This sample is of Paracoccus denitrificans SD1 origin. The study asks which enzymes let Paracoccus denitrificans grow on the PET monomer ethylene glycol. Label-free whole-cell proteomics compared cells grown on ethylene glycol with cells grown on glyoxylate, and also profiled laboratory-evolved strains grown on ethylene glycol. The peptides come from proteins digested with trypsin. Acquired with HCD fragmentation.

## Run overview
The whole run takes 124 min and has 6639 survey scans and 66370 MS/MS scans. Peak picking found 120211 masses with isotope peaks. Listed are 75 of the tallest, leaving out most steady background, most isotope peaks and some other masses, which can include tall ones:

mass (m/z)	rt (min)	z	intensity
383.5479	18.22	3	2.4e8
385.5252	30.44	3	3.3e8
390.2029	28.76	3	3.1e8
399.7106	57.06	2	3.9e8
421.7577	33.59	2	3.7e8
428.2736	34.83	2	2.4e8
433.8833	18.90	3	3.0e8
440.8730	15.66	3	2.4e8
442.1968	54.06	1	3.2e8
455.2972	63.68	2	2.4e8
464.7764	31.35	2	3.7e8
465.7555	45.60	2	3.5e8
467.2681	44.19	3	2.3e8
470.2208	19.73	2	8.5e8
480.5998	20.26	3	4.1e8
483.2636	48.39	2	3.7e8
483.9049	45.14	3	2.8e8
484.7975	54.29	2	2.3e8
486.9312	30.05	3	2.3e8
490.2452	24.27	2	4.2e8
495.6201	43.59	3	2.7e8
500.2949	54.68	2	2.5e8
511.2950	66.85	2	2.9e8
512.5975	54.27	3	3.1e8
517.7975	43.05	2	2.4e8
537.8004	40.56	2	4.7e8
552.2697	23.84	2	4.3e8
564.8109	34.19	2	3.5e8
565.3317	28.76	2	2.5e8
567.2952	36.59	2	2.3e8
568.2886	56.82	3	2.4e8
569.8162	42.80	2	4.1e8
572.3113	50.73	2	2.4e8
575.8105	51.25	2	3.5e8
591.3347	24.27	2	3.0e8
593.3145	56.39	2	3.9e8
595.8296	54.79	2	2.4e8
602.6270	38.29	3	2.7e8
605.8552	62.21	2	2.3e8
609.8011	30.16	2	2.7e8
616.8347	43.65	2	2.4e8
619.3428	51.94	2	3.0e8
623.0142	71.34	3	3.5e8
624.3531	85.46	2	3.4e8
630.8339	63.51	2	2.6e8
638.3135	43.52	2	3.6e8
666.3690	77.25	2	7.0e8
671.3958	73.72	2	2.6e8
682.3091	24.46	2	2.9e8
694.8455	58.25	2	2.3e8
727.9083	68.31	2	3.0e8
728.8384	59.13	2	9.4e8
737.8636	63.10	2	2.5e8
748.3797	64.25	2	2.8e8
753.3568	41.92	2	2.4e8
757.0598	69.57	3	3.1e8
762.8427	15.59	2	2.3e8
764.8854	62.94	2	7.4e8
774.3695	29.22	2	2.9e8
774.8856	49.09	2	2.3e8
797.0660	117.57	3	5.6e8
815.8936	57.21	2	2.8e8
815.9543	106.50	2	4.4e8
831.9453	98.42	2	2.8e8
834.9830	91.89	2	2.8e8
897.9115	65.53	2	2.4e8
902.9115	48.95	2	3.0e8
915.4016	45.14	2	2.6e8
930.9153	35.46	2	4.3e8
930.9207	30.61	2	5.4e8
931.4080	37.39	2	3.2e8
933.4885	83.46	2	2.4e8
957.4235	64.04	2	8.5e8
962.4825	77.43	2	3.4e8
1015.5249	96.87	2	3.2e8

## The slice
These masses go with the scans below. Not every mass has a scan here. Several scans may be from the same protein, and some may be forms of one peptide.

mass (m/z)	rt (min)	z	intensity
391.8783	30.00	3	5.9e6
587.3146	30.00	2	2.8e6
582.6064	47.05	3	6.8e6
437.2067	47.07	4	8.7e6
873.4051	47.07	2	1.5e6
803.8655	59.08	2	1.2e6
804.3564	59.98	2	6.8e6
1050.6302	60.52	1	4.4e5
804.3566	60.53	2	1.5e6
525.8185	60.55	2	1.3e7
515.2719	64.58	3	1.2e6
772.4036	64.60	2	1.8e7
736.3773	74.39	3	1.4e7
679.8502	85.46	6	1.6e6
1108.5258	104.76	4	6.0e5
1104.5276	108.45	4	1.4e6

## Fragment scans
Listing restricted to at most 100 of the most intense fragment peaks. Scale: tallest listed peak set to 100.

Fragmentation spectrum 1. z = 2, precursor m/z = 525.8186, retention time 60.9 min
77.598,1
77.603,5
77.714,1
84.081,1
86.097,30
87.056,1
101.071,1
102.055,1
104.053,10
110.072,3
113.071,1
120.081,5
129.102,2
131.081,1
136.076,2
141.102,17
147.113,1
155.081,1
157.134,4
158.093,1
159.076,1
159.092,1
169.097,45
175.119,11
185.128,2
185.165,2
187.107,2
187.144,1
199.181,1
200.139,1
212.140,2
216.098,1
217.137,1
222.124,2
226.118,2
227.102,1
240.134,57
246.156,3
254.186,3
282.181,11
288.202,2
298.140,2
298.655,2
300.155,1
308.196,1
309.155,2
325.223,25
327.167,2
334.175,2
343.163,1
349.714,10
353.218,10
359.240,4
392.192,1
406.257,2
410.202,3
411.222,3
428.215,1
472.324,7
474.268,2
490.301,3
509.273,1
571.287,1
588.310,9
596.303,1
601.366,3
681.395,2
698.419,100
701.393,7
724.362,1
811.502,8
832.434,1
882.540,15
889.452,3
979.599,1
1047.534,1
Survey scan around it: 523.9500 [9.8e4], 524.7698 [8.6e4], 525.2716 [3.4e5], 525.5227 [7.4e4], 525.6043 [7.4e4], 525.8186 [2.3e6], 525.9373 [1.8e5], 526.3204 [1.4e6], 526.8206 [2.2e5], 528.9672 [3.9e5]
First choice: APAIPEALIR (near certain, 99%)
Protein: Glycine dehydrogenase (decarboxylating) (gcvP, A1B4J2)
Peaks accounted for: [(698.419, "y6"), (240.134, "b3"), (169.097, "b2"), (86.097, "imm(L/I)"), (325.223, "a4"), (141.102, "a2"), (882.540, "y8"), (282.181, "internal PAI"), (175.119, "y1"), (353.218, "b4"), (349.714, "y6^2+"), (811.502, "y7"), (472.324, "y4"), (157.134, "internal AI-28"), (490.301, "y9^2+"), (601.366, "y5"), (411.222, "internal AIPE"), (298.140, "internal PEA"), (681.395, "y6-17"), (212.140, "a3"), (185.128, "internal AI"), (222.124, "b3-18"), (406.257, "y7^2+"), (288.202, "y2"), (102.055, "imm(E)"), (158.093, "y1-17"), (227.102, "internal PE"), (979.599, "y9")]

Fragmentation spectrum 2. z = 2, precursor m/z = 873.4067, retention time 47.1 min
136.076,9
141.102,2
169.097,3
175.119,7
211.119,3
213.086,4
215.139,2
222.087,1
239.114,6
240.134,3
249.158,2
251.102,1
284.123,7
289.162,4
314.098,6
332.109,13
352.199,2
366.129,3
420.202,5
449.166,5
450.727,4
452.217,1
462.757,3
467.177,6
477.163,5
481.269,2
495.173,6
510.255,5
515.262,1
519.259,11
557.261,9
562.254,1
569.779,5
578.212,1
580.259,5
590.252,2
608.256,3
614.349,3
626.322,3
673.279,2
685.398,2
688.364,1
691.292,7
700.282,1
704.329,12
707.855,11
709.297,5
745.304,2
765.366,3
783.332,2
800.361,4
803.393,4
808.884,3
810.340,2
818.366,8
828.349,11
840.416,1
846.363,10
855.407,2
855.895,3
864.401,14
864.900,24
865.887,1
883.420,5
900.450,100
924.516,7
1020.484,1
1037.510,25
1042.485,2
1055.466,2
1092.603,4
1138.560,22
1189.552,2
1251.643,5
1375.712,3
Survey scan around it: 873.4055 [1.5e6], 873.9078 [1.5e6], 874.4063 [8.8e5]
First choice: ESDYLTHPVFHMNR (near certain, 99%)
Protein: Glycine dehydrogenase (decarboxylating) (gcvP, A1B4J2)
Peaks accounted for: [(900.450, "y7"), (1037.510, "y8"), (864.900, "parent-17^2+"), (1138.560, "y9"), (864.401, "parent-18^2+"), (332.109, "b3"), (704.329, "y5"), (707.855, "y11^2+"), (828.349, "b7-18"), (519.259, "y8^2+"), (846.363, "b7"), (136.076, "imm(Y)"), (557.261, "y4"), (818.366, "a7"), (691.292, "b6-18"), (175.119, "y1"), (239.114, "internal TH"), (467.177, "a4"), (495.173, "b4"), (314.098, "b3-18"), (1251.643, "y10"), (420.202, "y3"), (569.779, "y9^2+"), (709.297, "b6"), (883.420, "y7-17"), (580.259, "a5"), (477.163, "b4-18"), (803.393, "y6"), (450.727, "y7^2+"), (289.162, "y2"), (626.322, "y10^2+"), (211.119, "internal TH-28"), (808.884, "y13^2+"), (366.129, "internal SDY"), (765.366, "y12^2+"), (608.256, "b5"), (1042.485, "b9"), (215.139, "internal LT"), (1189.552, "b10"), (352.199, "internal LTH"), (1020.484, "y8-17"), (515.262, "internal YLTH")]

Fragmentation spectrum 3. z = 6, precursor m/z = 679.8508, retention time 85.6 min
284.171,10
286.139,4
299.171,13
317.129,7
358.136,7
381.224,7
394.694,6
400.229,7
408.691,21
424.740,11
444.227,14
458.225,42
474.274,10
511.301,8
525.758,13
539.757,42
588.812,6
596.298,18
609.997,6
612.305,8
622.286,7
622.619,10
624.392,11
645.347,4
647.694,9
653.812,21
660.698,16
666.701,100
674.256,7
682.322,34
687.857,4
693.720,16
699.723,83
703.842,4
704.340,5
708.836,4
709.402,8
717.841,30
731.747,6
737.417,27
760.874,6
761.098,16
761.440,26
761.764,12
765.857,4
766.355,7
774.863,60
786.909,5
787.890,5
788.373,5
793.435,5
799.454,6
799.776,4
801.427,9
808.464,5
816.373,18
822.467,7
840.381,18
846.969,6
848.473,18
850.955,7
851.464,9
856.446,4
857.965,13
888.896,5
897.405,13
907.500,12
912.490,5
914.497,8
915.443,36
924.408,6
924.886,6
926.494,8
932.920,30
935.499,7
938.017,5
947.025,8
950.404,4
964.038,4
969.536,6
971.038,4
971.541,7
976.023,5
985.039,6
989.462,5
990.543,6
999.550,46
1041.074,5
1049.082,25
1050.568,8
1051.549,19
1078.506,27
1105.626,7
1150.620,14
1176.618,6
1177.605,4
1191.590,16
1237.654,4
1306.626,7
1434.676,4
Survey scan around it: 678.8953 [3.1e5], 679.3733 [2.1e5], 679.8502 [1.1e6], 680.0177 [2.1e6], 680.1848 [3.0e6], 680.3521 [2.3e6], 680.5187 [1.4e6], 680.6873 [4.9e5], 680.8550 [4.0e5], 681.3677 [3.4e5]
First choice: IAHDHGGQVYIDGANMNALVGLVRPGEIGGDVSHLNLHK (near certain, 99%)
Protein: Glycine dehydrogenase (decarboxylating) (gcvP, A1B4J2)
Peaks accounted for: [(666.701, "y19^3+"), (699.723, "y20^3+"), (774.863, "b15^2+"), (999.550, "y19^2+"), (539.757, "b10^2+"), (458.225, "b9^2+"), (915.443, "b9"), (682.322, "b13^2+"), (932.920, "b18^2+"), (717.841, "b14^2+"), (737.417, "y21^3+"), (1078.506, "b10"), (761.440, "y6"), (1049.082, "y20^2+"), (408.691, "b8^2+"), (653.812, "b12^2+"), (848.473, "y7"), (596.298, "b11^2+"), (840.381, "b16^2+"), (816.373, "b8"), (1191.590, "b11"), (761.098, "y22^3+"), (299.171, "internal NAL"), (897.405, "b17^2+"), (424.740, "y7^2+"), (284.171, "y2"), (622.619, "b18^3+ M+1"), (474.274, "y8^2+"), (647.694, "y18^3+"), (511.301, "y4"), (914.497, "y17^2+"), (1105.626, "y21^2+"), (317.129, "internal ANM"), (1306.626, "b12"), (971.541, "y18^2+ M+1"), (622.286, "b18^3+"), (766.355, "b15-17^2+"), (381.224, "y6^2+"), (358.136, "internal DGAN"), (588.812, "y11^2+"), (1176.618, "y11"), (924.408, "b18-17^2+"), (990.543, "y19-18^2+"), (609.997, "y17^3+"), (989.462, "b19^2+"), (786.909, "y15^2+"), (888.896, "b17-17^2+"), (856.446, "y16-17^2+"), (645.347, "y12^2+"), (708.836, "b14-18^2+"), (765.857, "b15-18^2+"), (286.139, "internal IDG"), (1434.676, "b14"), (971.038, "y18^2+")]

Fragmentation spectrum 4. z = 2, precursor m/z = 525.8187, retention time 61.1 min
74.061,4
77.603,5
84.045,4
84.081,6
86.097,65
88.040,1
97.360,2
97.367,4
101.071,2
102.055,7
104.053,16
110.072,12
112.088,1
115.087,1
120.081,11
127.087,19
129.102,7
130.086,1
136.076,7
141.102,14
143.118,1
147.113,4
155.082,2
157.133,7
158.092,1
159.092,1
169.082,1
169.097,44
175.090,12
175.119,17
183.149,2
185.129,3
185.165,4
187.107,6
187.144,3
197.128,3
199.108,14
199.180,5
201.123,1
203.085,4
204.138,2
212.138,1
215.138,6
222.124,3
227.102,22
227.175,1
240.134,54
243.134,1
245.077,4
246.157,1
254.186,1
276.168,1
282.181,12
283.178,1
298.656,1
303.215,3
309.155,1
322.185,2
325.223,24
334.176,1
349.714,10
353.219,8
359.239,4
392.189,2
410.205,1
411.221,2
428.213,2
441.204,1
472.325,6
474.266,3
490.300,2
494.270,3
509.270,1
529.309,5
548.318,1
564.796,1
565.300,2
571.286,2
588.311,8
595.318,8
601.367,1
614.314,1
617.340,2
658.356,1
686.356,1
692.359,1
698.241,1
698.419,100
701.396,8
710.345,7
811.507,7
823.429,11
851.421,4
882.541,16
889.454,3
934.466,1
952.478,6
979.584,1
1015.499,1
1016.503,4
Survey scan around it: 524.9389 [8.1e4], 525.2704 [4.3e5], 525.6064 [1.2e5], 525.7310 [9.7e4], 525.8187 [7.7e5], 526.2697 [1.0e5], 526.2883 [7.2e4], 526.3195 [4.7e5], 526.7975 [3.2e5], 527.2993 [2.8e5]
Same precursor as scan 1 and at about the same time. The peaks in common include that scan's y4, y5, y6, y6^2+, y7, y8, y9 and y9^2+.
First choice: APAIPEALIR (near certain, 98%)
Protein: Glycine dehydrogenase (decarboxylating) (gcvP, A1B4J2)
Peaks accounted for: [(698.419, "y6"), (86.097, "imm(L/I)"), (240.134, "b3"), (169.097, "b2"), (325.223, "a4"), (227.102, "internal PE"), (175.119, "y1"), (882.541, "y8"), (199.108, "internal PE-28"), (141.102, "a2"), (282.181, "internal PAI"), (349.714, "y6^2+"), (353.219, "b4"), (102.055, "imm(E)"), (157.133, "internal AI-28"), (811.507, "y7"), (472.325, "y4"), (199.180, "internal LI-28"), (84.045, "imm(E-18)"), (185.129, "internal AI"), (222.124, "b3-18"), (411.221, "internal AIPE"), (490.300, "y9^2+"), (227.175, "internal LI"), (212.138, "a3"), (601.367, "y5"), (158.092, "y1-17"), (112.088, "imm(R-17)"), (979.584, "y9")]

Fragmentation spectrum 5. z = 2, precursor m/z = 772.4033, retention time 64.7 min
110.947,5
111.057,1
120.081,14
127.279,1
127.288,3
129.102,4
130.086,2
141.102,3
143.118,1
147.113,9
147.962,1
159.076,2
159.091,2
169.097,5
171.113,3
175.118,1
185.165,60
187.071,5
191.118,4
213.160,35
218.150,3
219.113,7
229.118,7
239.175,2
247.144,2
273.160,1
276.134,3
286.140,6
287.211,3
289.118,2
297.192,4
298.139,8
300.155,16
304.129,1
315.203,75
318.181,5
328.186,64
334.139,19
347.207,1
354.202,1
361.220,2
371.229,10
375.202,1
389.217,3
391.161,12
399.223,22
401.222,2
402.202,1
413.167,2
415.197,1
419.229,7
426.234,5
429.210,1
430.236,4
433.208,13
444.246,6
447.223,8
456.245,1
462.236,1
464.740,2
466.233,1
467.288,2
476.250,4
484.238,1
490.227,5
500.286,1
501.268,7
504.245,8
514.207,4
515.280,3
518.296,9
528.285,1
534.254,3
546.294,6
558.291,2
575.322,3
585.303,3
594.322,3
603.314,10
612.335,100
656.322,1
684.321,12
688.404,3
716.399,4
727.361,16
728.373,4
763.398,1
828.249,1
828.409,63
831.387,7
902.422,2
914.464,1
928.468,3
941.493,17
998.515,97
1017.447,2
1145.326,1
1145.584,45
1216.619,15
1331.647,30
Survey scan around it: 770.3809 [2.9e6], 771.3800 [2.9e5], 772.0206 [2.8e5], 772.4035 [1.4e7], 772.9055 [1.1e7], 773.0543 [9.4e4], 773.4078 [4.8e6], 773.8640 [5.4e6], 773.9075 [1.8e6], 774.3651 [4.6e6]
First choice: VLDAFGITDPAEPAK (near certain, 99%)
Protein: Glycine dehydrogenase (decarboxylating) (gcvP, A1B4J2)
Peaks accounted for: [(612.335, "y6"), (998.515, "y10"), (315.203, "y3"), (328.186, "b3"), (828.409, "y8"), (185.165, "a2"), (1145.584, "y11"), (213.160, "b2"), (1331.647, "y13"), (399.223, "b4"), (334.139, "internal DAF"), (941.493, "y9"), (727.361, "y7"), (300.155, "internal LDA"), (1216.619, "y12"), (120.081, "imm(F)"), (391.161, "internal DAFG"), (371.229, "a4"), (603.314, "b6"), (518.296, "a5"), (147.113, "y1"), (298.139, "internal PAE"), (447.223, "internal LDAF"), (219.113, "internal AF"), (419.229, "internal FGIT"), (229.118, "internal LD"), (444.246, "y4"), (546.294, "b5"), (426.234, "y4-18"), (187.071, "internal DA"), (318.181, "internal FGI"), (169.097, "internal PA"), (191.118, "internal AF-28"), (129.102, "y1-18"), (716.399, "b7"), (297.192, "y3-18"), (276.134, "internal AFG"), (218.150, "y2"), (389.217, "internal AFGI"), (515.280, "y5"), (171.113, "internal GI"), (688.404, "a7"), (585.303, "b6-18"), (594.322, "y6-18"), (141.102, "internal PA-28"), (575.322, "a6"), (159.076, "internal DA-28"), (130.086, "y1-17"), (413.167, "internal DPAE"), (143.118, "internal GI-28"), (528.285, "b5-18"), (763.398, "parent-18^2+"), (914.464, "b9-18"), (466.233, "internal PAEPA")]

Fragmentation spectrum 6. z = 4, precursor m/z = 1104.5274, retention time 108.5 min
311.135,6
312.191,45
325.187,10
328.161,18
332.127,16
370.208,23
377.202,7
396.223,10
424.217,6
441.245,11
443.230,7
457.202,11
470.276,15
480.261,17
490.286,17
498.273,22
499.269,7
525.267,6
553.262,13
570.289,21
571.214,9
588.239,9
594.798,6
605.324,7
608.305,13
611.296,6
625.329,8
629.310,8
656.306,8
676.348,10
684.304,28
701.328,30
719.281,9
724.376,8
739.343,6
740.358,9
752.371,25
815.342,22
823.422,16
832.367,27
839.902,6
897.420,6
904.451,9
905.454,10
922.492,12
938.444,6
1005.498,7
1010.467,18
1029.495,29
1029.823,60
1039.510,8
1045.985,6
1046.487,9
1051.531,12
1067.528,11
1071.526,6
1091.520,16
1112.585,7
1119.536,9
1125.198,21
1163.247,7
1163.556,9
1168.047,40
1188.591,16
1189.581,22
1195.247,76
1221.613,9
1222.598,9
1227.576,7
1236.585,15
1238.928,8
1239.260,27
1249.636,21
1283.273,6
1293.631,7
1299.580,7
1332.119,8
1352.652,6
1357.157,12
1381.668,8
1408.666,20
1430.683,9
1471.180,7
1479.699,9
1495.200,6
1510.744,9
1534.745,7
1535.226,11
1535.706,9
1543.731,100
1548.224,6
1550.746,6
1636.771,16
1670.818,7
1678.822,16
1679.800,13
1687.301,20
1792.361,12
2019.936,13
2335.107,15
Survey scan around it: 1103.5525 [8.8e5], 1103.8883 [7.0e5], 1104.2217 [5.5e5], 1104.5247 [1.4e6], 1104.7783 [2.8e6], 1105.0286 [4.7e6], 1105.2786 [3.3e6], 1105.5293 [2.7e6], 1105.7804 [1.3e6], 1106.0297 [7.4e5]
First choice: LNAAAEMMPITWPEFGALHPFAPEDQAAGYHEVFADLTEK (near certain, 99%)
Protein: Glycine dehydrogenase (decarboxylating) (gcvP, A1B4J2)
Peaks accounted for: [(1543.731, "y28^2+"), (1195.247, "y32^3+"), (1029.823, "y28^3+ M+1"), (312.191, "internal PIT"), (1168.047, "y21^2+"), (701.328, "b7"), (1029.495, "y28^3+"), (684.304, "b7-17"), (1239.260, "y33^3+ M+1"), (832.367, "b8"), (370.208, "b4"), (815.342, "b8-17"), (1189.581, "b22-18^2+"), (498.273, "internal PITW"), (570.289, "b6"), (1125.198, "y30^3+"), (1408.666, "y12"), (1687.301, "y30^2+"), (328.161, "internal NAAA"), (1010.467, "y18^2+"), (490.286, "y4"), (332.127, "internal AEM"), (1636.771, "y29^2+"), (1678.822, "y15"), (1188.591, "y10"), (1091.520, "y29^3+"), (823.422, "y7"), (2335.107, "y21"), (1236.585, "y22^2+"), (553.262, "b6-17"), (2019.936, "y18"), (1357.157, "y25^2+"), (1792.361, "y32^2+"), (1051.531, "y9"), (922.492, "y8"), (1535.226, "y28-17^2+"), (441.245, "b5"), (905.454, "y8-17"), (676.348, "y6"), (1479.699, "y13"), (1430.683, "y26^2+"), (740.358, "y13^2+"), (1119.536, "y20^2+"), (1046.487, "y19^2+ M+1"), (1238.928, "y33^3+"), (443.230, "internal MPIT"), (1227.576, "y22-18^2+"), (1534.745, "y28-18^2+"), (377.202, "y3"), (605.324, "y5"), (839.902, "y15^2+"), (424.217, "b5-17"), (897.420, "y16^2+"), (1550.746, "y14"), (1495.200, "y27^2+"), (1045.985, "y19^2+"), (594.798, "y10^2+")]

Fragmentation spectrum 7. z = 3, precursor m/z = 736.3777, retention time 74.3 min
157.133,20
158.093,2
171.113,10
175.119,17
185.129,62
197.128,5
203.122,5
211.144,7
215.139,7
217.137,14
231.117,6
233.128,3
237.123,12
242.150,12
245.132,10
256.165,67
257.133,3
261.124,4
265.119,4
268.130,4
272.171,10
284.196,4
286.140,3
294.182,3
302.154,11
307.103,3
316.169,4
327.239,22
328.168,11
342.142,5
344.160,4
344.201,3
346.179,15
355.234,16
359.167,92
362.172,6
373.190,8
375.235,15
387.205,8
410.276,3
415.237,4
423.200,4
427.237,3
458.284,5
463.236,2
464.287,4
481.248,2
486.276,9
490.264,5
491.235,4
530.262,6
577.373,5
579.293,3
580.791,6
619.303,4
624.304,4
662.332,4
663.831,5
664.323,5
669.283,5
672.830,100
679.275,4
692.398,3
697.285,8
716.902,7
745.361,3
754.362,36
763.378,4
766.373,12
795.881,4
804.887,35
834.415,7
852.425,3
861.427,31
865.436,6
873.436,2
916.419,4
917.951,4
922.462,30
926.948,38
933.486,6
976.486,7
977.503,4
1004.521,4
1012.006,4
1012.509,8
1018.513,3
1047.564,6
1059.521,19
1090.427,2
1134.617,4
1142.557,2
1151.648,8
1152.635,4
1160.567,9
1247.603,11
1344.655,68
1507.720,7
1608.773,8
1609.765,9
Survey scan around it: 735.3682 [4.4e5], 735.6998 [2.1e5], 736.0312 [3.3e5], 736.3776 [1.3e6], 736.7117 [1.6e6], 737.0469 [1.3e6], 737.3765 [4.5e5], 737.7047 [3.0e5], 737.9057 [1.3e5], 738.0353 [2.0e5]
First choice: LAAVMITYPSTHGVFEDTVR (near certain, 99%)
Protein: Glycine dehydrogenase (decarboxylating) (gcvP, A1B4J2)
Peaks accounted for: [(672.830, "y12^2+"), (1344.655, "y12"), (256.165, "b3"), (185.129, "b2"), (926.948, "y16^2+"), (754.362, "y13^2+"), (804.887, "y14^2+"), (861.427, "y15^2+"), (922.462, "y8"), (327.239, "a4"), (157.133, "a2"), (1059.521, "y9"), (175.119, "y1"), (355.234, "b4"), (346.179, "internal MIT"), (375.235, "y3"), (217.137, "internal MI-28"), (242.150, "internal AAV"), (766.373, "y6"), (237.123, "y4-17^2+"), (302.154, "internal AVM"), (328.168, "internal MIT-18"), (1247.603, "y11"), (171.113, "internal AV"), (245.132, "internal MI"), (1609.765, "y14 M+1"), (486.276, "b5"), (1160.567, "y10"), (373.190, "internal AAVM"), (1012.509, "y18^2+ M+1"), (1608.773, "y14"), (976.486, "y17^2+"), (1507.720, "y13"), (215.139, "internal IT"), (580.791, "y10^2+"), (530.262, "y9^2+"), (1047.564, "b10"), (362.172, "internal TYP"), (865.436, "y7"), (231.117, "internal VM"), (197.128, "internal IT-18"), (490.264, "y4"), (663.831, "y12-18^2+"), (664.323, "y12-17^2+"), (203.122, "internal VM-28"), (619.303, "y5"), (261.124, "internal YP"), (624.304, "y11^2+"), (1012.006, "y18^2+"), (795.881, "y14-18^2+"), (265.119, "internal TY"), (423.200, "internal PSTH"), (344.160, "internal TYP-18"), (917.951, "y16-18^2+"), (268.130, "internal PST-18"), (415.237, "internal AVMI"), (852.425, "y15-18^2+"), (286.140, "internal PST"), (233.128, "internal YP-28"), (745.361, "y13-18^2+"), (579.293, "internal PSTHGV"), (344.201, "internal VMI"), (158.093, "y1-17"), (1142.557, "y10-18")]

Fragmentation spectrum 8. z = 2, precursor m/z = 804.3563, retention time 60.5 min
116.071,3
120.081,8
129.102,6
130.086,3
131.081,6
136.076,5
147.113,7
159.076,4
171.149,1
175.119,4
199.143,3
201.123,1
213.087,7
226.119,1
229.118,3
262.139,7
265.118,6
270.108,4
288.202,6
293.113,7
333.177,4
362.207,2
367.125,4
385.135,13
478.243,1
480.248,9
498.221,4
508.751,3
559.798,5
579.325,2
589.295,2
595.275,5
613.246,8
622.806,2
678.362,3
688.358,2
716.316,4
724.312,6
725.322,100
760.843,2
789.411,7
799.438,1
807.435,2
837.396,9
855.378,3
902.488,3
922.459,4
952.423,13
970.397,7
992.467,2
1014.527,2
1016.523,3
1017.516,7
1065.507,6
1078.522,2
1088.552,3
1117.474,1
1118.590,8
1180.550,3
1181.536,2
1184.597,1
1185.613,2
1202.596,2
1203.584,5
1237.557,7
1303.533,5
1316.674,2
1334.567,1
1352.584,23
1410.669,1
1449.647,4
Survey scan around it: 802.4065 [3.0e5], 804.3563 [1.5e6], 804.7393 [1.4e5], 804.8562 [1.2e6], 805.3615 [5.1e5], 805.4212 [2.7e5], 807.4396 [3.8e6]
First choice: SAPN[+0.9840]GDIDLEDFADK (near certain, 99%)
Protein: Glycine dehydrogenase (decarboxylating) (gcvP, A1B4J2)
Peaks accounted for: [(725.322, "y13^2+"), (1352.584, "y12"), (952.423, "y8"), (385.135, "internal PN[+0.9840]GD"), (480.248, "y4"), (837.396, "y7"), (120.081, "imm(F)"), (613.246, "internal PN[+0.9840]GDID"), (262.139, "y2"), (147.113, "y1"), (1237.557, "y11"), (213.087, "internal PN[+0.9840]"), (1065.507, "y9"), (129.102, "y1-18"), (131.081, "a2"), (724.312, "y6"), (595.275, "y5"), (333.177, "y3"), (498.221, "internal PN[+0.9840]GDI"), (159.076, "b2"), (1449.647, "y13"), (716.316, "y13-18^2+"), (270.108, "internal PN[+0.9840]G"), (130.086, "y1-17"), (229.118, "internal DI"), (760.843, "y14^2+"), (201.123, "internal DI-28"), (1334.567, "y12-18")]

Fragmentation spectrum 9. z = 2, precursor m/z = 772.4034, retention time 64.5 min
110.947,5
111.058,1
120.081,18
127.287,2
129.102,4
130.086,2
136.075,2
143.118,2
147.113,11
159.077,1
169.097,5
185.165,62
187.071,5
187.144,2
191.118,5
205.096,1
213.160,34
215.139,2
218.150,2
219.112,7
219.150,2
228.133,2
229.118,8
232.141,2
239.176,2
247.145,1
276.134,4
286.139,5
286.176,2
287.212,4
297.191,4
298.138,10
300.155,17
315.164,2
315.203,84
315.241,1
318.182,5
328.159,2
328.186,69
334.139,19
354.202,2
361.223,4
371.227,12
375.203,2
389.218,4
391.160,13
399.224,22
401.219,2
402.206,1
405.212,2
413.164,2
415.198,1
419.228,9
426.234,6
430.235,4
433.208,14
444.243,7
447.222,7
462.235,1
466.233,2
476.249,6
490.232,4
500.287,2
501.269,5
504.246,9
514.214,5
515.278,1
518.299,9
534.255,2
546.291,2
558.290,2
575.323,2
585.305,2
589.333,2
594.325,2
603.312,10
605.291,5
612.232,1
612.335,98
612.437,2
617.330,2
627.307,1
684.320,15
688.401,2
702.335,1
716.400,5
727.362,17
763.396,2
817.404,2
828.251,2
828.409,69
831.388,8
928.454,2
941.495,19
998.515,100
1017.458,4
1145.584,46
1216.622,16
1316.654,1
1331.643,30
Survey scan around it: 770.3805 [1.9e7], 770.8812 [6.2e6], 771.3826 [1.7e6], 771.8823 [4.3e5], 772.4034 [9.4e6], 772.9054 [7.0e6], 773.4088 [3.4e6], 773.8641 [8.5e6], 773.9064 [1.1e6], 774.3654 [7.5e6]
Same precursor as scan 5 and at about the same time. The peaks in common include that scan's y6, y7, y8, y9, y10, y11, y12 and y13.
First choice: VLDAFGITDPAEPAK (near certain, 99%)
Protein: Glycine dehydrogenase (decarboxylating) (gcvP, A1B4J2)
Peaks accounted for: [(998.515, "y10"), (612.335, "y6"), (315.203, "y3"), (828.409, "y8"), (328.186, "b3"), (185.165, "a2"), (1145.584, "y11"), (213.160, "b2"), (1331.643, "y13"), (399.224, "b4"), (941.495, "y9"), (334.139, "internal DAF"), (120.081, "imm(F)"), (300.155, "internal LDA"), (727.362, "y7"), (1216.622, "y12"), (391.160, "internal DAFG"), (371.227, "a4"), (147.113, "y1"), (603.312, "b6"), (298.138, "internal PAE"), (518.299, "a5"), (419.228, "internal FGIT"), (229.118, "internal LD"), (447.222, "internal LDAF"), (219.112, "internal AF"), (444.243, "y4"), (426.234, "y4-18"), (191.118, "internal AF-28"), (318.182, "internal FGI"), (187.071, "internal DA"), (169.097, "internal PA"), (716.400, "b7"), (276.134, "internal AFG"), (389.218, "internal AFGI"), (297.191, "y3-18"), (129.102, "y1-18"), (218.150, "y2"), (546.291, "b5"), (594.325, "y6-18"), (413.164, "internal DPAE"), (215.139, "internal IT"), (187.144, "internal IT-28"), (688.401, "a7"), (130.086, "y1-17"), (466.233, "internal PAEPA"), (585.305, "b6-18"), (763.396, "parent-18^2+"), (515.278, "y5"), (205.096, "internal FG"), (159.077, "internal DA-28")]

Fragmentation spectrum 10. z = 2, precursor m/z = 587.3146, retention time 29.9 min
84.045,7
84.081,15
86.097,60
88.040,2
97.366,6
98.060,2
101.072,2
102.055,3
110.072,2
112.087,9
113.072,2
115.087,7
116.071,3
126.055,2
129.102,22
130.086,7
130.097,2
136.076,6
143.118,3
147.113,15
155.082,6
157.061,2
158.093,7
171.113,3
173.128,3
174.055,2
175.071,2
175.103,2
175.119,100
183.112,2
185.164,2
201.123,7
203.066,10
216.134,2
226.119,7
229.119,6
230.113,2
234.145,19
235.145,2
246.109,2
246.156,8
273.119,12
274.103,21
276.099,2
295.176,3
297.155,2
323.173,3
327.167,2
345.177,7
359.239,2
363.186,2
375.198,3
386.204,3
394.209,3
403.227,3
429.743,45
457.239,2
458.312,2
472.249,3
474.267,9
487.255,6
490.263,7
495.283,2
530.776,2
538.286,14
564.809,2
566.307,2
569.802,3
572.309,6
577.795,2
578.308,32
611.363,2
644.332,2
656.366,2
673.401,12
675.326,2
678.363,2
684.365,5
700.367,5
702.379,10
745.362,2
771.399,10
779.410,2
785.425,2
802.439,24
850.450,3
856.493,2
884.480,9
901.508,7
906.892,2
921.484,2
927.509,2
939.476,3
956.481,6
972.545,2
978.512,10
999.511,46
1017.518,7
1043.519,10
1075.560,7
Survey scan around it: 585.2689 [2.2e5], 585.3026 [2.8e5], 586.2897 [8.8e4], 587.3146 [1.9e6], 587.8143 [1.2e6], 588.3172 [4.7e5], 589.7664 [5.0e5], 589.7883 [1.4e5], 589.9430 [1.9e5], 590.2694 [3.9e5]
First choice: LSDRDLALDR (near certain, 99%)
Protein: Glycine dehydrogenase (decarboxylating) (gcvP, A1B4J2)
Peaks accounted for: [(175.119, "y1"), (86.097, "imm(L/I)"), (999.511, "b9"), (429.743, "y7^2+"), (578.308, "parent-18^2+"), (273.119, "y2-17"), (1043.519, "y9-17"), (702.379, "y6"), (771.399, "b7"), (203.066, "internal SD"), (884.480, "b8"), (112.087, "imm(R-17)"), (474.267, "y4"), (201.123, "b2"), (158.093, "y1-17"), (229.119, "internal DL"), (956.481, "y8-17"), (487.255, "y8^2+"), (700.367, "b6"), (684.365, "y6-18"), (403.227, "y3"), (173.128, "a2"), (472.249, "b4"), (386.204, "b7^2+"), (530.776, "y9^2+"), (457.239, "y4-17"), (856.493, "a8"), (88.040, "imm(D)"), (183.112, "b2-18"), (175.071, "internal SD-28")]

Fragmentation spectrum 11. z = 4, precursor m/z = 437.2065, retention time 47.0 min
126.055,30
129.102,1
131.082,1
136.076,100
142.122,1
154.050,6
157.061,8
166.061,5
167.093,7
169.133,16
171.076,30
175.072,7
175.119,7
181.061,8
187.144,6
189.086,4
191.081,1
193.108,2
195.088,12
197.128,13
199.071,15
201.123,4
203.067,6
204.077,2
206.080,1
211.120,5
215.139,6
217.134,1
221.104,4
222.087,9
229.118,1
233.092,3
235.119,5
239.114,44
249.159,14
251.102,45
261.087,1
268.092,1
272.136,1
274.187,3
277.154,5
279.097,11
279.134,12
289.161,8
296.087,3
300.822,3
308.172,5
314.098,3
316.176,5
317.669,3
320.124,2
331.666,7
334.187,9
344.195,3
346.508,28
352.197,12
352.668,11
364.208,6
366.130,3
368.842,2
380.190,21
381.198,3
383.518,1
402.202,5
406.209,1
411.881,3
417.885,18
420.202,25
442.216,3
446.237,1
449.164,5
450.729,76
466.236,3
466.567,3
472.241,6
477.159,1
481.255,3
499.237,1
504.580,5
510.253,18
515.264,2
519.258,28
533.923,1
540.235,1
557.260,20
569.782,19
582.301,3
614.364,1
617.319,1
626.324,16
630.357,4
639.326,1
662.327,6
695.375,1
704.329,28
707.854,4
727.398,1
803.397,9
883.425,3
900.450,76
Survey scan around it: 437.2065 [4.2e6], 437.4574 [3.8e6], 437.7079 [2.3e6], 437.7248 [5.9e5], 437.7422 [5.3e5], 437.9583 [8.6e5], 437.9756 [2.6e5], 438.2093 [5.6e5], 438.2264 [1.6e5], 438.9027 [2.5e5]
Same neutral mass as scan 2, at another charge and at about the same time. Shared peaks include that scan's y5, y6, y7, y7^2+, y8^2+, y9^2+, y10^2+ and y11^2+.
First choice: ESDYLTHPVFHMNR (near certain, 99%)
Protein: Glycine dehydrogenase (decarboxylating) (gcvP, A1B4J2)
Peaks accounted for: [(136.076, "imm(Y)"), (900.450, "y7"), (450.729, "y7^2+"), (251.102, "internal DY-28"), (239.114, "internal TH"), (519.258, "y8^2+"), (704.329, "y5"), (346.508, "y8^3+"), (420.202, "y3"), (380.190, "y9^3+"), (557.260, "y4"), (569.782, "y9^2+"), (417.885, "y10^3+"), (626.324, "y10^2+"), (169.133, "internal PV-28"), (199.071, "b2-18"), (249.159, "internal YL-28"), (197.128, "internal PV"), (352.197, "internal LTH"), (279.134, "y4^2+"), (279.097, "internal DY"), (352.668, "y5^2+"), (803.397, "y6"), (334.187, "internal HPV"), (289.161, "y2"), (175.119, "y1"), (175.072, "internal SD-28"), (187.144, "internal LT-28"), (215.139, "internal LT"), (472.241, "y11^3+"), (203.067, "internal SD"), (211.120, "internal TH-28"), (235.119, "internal HP"), (277.154, "internal YL"), (402.202, "y6^2+"), (221.104, "internal TH-18"), (707.854, "y11^2+"), (189.086, "a2"), (314.098, "b3-18"), (883.425, "y7-17"), (481.255, "internal HPVF"), (300.822, "y7^3+"), (366.130, "internal SDY"), (442.216, "y7-17^2+"), (344.195, "internal PVF"), (515.264, "internal YLTH"), (477.159, "b4-18"), (540.235, "y4-17"), (617.319, "y10-18^2+"), (272.136, "y2-17")]

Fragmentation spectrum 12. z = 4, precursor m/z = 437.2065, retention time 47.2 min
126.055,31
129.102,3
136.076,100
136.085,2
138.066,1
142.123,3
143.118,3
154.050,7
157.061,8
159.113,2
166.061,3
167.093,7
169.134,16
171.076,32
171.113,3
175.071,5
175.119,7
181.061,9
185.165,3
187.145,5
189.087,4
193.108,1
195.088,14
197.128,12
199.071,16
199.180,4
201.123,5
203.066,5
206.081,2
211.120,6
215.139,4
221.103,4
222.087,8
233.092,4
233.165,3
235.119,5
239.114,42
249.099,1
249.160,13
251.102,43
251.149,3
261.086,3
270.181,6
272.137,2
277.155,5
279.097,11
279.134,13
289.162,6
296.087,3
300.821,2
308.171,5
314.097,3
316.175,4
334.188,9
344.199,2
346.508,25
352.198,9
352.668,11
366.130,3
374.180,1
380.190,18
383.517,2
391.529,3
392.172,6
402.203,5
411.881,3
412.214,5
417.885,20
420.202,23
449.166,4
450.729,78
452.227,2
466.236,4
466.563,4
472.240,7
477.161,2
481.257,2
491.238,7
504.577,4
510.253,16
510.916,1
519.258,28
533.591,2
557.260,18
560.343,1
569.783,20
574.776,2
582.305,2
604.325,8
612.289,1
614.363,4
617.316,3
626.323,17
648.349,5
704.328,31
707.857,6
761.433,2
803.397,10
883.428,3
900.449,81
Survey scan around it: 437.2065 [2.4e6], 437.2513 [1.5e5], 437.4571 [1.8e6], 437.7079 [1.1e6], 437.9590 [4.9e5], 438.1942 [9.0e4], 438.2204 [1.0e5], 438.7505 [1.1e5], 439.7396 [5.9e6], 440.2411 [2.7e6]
Same precursor as scan 11 and at about the same time. Recurring here: scan 11's y8^2+, y8^3+, y9^2+, y9^3+, y10^2+, y10^3+, y11^2+ and y11^3+.
First choice: ESDYLTHPVFHMNR (near certain, 99%)
Protein: Glycine dehydrogenase (decarboxylating) (gcvP, A1B4J2)
Peaks accounted for: [(136.076, "imm(Y)"), (900.449, "y7"), (450.729, "y7^2+"), (251.102, "internal DY-28"), (239.114, "internal TH"), (704.328, "y5"), (519.258, "y8^2+"), (346.508, "y8^3+"), (420.202, "y3"), (569.783, "y9^2+"), (417.885, "y10^3+"), (380.190, "y9^3+"), (557.260, "y4"), (626.323, "y10^2+"), (169.134, "internal PV-28"), (199.071, "b2-18"), (249.160, "internal YL-28"), (279.134, "y4^2+"), (197.128, "internal PV"), (279.097, "internal DY"), (352.668, "y5^2+"), (803.397, "y6"), (352.198, "internal LTH"), (334.188, "internal HPV"), (472.240, "y11^3+"), (175.119, "y1"), (289.162, "y2"), (211.120, "internal TH-28"), (707.857, "y11^2+"), (203.066, "internal SD"), (187.145, "internal LT-28"), (175.071, "internal SD-28"), (235.119, "internal HP"), (277.155, "internal YL"), (402.203, "y6^2+"), (189.087, "a2"), (215.139, "internal LT"), (221.103, "internal TH-18"), (883.428, "y7-17"), (314.097, "b3-18"), (617.316, "y10-18^2+"), (366.130, "internal SDY"), (481.257, "internal HPVF"), (300.821, "y7^3+"), (477.161, "b4-18"), (272.137, "y2-17"), (344.199, "internal PVF")]

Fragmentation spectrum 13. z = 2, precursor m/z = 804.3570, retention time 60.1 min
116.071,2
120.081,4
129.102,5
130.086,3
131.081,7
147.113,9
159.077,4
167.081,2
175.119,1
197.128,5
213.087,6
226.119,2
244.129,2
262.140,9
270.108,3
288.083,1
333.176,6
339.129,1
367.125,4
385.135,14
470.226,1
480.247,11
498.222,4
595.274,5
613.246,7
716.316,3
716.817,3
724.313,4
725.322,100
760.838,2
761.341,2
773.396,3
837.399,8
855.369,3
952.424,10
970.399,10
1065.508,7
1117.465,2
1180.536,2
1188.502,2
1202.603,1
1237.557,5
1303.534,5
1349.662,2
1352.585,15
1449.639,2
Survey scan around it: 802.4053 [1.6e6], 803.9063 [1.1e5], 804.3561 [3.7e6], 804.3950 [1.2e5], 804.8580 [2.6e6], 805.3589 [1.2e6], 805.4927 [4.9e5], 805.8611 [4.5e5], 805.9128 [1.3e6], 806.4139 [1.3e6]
Same precursor as scan 8 and at about the same time. Shared peaks include that scan's y7, y8, y9, y11, y12, y13, y13^2+ and y14^2+.
First choice: SAPN[+0.9840]GDIDLEDFADK (near certain, 99%)
Protein: Glycine dehydrogenase (decarboxylating) (gcvP, A1B4J2)
Peaks accounted for: [(725.322, "y13^2+"), (1352.585, "y12"), (385.135, "internal PN[+0.9840]GD"), (480.247, "y4"), (952.424, "y8"), (262.140, "y2"), (147.113, "y1"), (837.399, "y7"), (131.081, "a2"), (613.246, "internal PN[+0.9840]GDID"), (1065.508, "y9"), (333.176, "y3"), (213.087, "internal PN[+0.9840]"), (595.274, "y5"), (129.102, "y1-18"), (1237.557, "y11"), (724.313, "y6"), (498.222, "internal PN[+0.9840]GDI"), (120.081, "imm(F)"), (159.077, "b2"), (130.086, "y1-17"), (270.108, "internal PN[+0.9840]G"), (716.817, "y13-18^2+ M+1"), (716.316, "y13-18^2+"), (1449.639, "y13"), (1180.536, "y10"), (244.129, "y2-18"), (761.341, "y14^2+ M+1"), (760.838, "y14^2+"), (288.083, "internal N[+0.9840]GD")]

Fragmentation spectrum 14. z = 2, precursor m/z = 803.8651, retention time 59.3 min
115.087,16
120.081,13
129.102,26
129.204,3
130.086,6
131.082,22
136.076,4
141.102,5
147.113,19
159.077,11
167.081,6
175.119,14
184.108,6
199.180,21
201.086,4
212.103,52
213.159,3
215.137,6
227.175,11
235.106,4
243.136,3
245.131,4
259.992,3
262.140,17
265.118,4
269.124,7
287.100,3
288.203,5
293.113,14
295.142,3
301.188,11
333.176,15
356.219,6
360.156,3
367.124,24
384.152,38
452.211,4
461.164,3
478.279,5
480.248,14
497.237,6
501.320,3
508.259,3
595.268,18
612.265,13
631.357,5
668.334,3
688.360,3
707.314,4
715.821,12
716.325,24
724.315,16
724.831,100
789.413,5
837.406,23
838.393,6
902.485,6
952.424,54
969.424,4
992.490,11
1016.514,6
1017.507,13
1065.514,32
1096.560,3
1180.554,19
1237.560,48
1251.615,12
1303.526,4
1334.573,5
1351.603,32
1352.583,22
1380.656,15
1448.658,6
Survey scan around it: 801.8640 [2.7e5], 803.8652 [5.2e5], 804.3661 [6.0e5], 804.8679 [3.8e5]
Compared with scan 8, this peptide measures about 0.98 Da lighter. Recurring here: scan 8's y3, y4, y5, y6, y7, y8, y9 and y11. Shifted by that mass, divided by the ion's charge: that scan's y12 to 1351.603, y13 to 1448.658, y13^2+ to 724.831.
First choice: SAPNGDIDLEDFADK (near certain, 99%)
Protein: Glycine dehydrogenase (decarboxylating) (gcvP, A1B4J2)
Peaks accounted for: [(724.831, "y13^2+"), (952.424, "y8"), (212.103, "internal PN"), (1237.560, "y11"), (384.152, "internal PNGD"), (1065.514, "y9"), (1351.603, "y12"), (129.102, "y1-18"), (716.325, "y13-17^2+"), (837.406, "y7"), (131.082, "a2"), (147.113, "y1"), (595.268, "y5"), (262.140, "y2"), (724.315, "y6"), (333.176, "y3"), (480.248, "y4"), (120.081, "imm(F)"), (612.265, "internal PNGDID"), (715.821, "y13-18^2+"), (159.077, "b2"), (269.124, "internal PNG"), (130.086, "y1-17"), (184.108, "internal PN-28"), (1448.658, "y13"), (497.237, "internal PNGDI"), (215.137, "internal LE-28"), (1334.573, "y12-17"), (243.136, "internal LE"), (287.100, "internal NGD")]

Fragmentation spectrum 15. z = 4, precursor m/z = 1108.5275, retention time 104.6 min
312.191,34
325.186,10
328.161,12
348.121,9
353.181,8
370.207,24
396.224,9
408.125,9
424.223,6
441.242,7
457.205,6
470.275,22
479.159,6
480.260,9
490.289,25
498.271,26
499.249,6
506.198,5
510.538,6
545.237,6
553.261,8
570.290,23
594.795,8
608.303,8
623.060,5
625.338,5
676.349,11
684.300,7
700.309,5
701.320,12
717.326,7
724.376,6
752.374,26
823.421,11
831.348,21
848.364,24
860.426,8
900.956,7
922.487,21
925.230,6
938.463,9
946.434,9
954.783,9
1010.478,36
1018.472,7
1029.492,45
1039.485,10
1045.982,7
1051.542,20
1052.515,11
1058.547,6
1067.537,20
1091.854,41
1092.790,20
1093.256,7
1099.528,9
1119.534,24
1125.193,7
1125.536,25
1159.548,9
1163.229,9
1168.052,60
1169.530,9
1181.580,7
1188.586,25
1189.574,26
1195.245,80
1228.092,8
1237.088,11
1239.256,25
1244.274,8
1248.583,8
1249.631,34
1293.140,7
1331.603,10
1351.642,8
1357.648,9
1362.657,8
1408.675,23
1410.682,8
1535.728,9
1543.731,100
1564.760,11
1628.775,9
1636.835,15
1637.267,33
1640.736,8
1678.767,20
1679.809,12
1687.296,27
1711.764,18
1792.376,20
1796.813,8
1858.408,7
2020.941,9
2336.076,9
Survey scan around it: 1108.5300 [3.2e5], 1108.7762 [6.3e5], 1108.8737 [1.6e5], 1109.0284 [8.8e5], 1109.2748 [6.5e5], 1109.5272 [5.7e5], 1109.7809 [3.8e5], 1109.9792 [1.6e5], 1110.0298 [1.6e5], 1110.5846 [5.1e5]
Compared with scan 6, the neutral mass is about 16.00 Da heavier. Shared peaks include that scan's y20^2+, y21^2+, y28^2+, y28^3+, y30^2+, y30^3+, y32^2+ and y32^3+. Shifted by that mass, divided by the ion's charge: that scan's b8 to 848.364, y33^3+ to 1244.274.
First choice: LNAAAEMM[+15.9949]PITWPEFGALHPFAPEDQAAGYHEVFADLTEK (likely, 65%); else LNAAAEM[+15.9949]MPITWPEFGALHPFAPEDQAAGYHEVFADLTEK (long shot, 35%)
Localization is not certain.
Protein: Glycine dehydrogenase (decarboxylating) (gcvP, A1B4J2)
Peaks accounted for (top candidate): [(1543.731, "y28^2+"), (1195.245, "y32^3+"), (1168.052, "y21^2+"), (1029.492, "y28^3+"), (1010.478, "y18^2+"), (312.191, "internal PIT"), (1687.296, "y30^2+"), (498.271, "internal PITW"), (490.289, "y4"), (1125.536, "y30^3+ M+1"), (1188.586, "y10"), (370.207, "b4"), (1119.534, "y20^2+"), (848.364, "b8"), (570.290, "b6"), (1408.675, "y12"), (831.348, "b8-17"), (922.487, "y8"), (1678.767, "y30-17^2+"), (1051.542, "y9"), (1792.376, "y32^2+"), (328.161, "internal NAAA"), (701.320, "b7"), (823.421, "y7"), (676.349, "y6"), (1159.548, "b11"), (408.125, "internal EMM[+15.9949]"), (353.181, "b4-17"), (553.261, "b6-17"), (1244.274, "y33^3+"), (1351.642, "y11"), (594.795, "y10^2+"), (1293.140, "y23^2+"), (441.242, "b5"), (1125.193, "y30^3+"), (684.300, "b7-17"), (1045.982, "y19^2+"), (424.223, "b5-17")]

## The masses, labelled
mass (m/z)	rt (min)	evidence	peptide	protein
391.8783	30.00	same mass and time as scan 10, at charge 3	LSDRDLALDR	gcvP
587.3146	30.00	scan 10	LSDRDLALDR	gcvP
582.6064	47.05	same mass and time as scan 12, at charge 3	ESDYLTHPVFHMNR	gcvP
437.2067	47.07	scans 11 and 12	ESDYLTHPVFHMNR	gcvP
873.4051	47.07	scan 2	ESDYLTHPVFHMNR	gcvP
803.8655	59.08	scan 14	SAPNGDIDLEDFADK	gcvP
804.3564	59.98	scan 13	SAPN[+0.9840]GDIDLEDFADK	gcvP
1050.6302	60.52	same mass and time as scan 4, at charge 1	APAIPEALIR	gcvP
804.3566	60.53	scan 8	SAPN[+0.9840]GDIDLEDFADK	gcvP
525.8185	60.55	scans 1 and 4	APAIPEALIR	gcvP
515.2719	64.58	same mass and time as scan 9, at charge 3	VLDAFGITDPAEPAK	gcvP
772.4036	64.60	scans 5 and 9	VLDAFGITDPAEPAK	gcvP
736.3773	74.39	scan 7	LAAVMITYPSTHGVFEDTVR	gcvP
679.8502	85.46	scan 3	IAHDHGGQVYIDGANMNALVGLVRPGEIGGDVSHLNLHK	gcvP
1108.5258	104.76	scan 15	LNAAAEMM[+15.9949]PITWPEFGALHPFAPEDQAAGYHEVFADLTEK (site uncertain)	gcvP
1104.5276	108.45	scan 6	LNAAAEMMPITWPEFGALHPFAPEDQAAGYHEVFADLTEK	gcvP

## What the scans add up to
- Scans 1, 2, 3, 4, 5, 6, 7, 8, 9, 10, 11, 12, 13, 14 and 15: 8 peptides of Glycine dehydrogenase (decarboxylating) (gcvP, A1B4J2). These scans cover residues 433-471, 483-492, 504-543, 611-625, 633-652 and 657-695 of its 942 residues.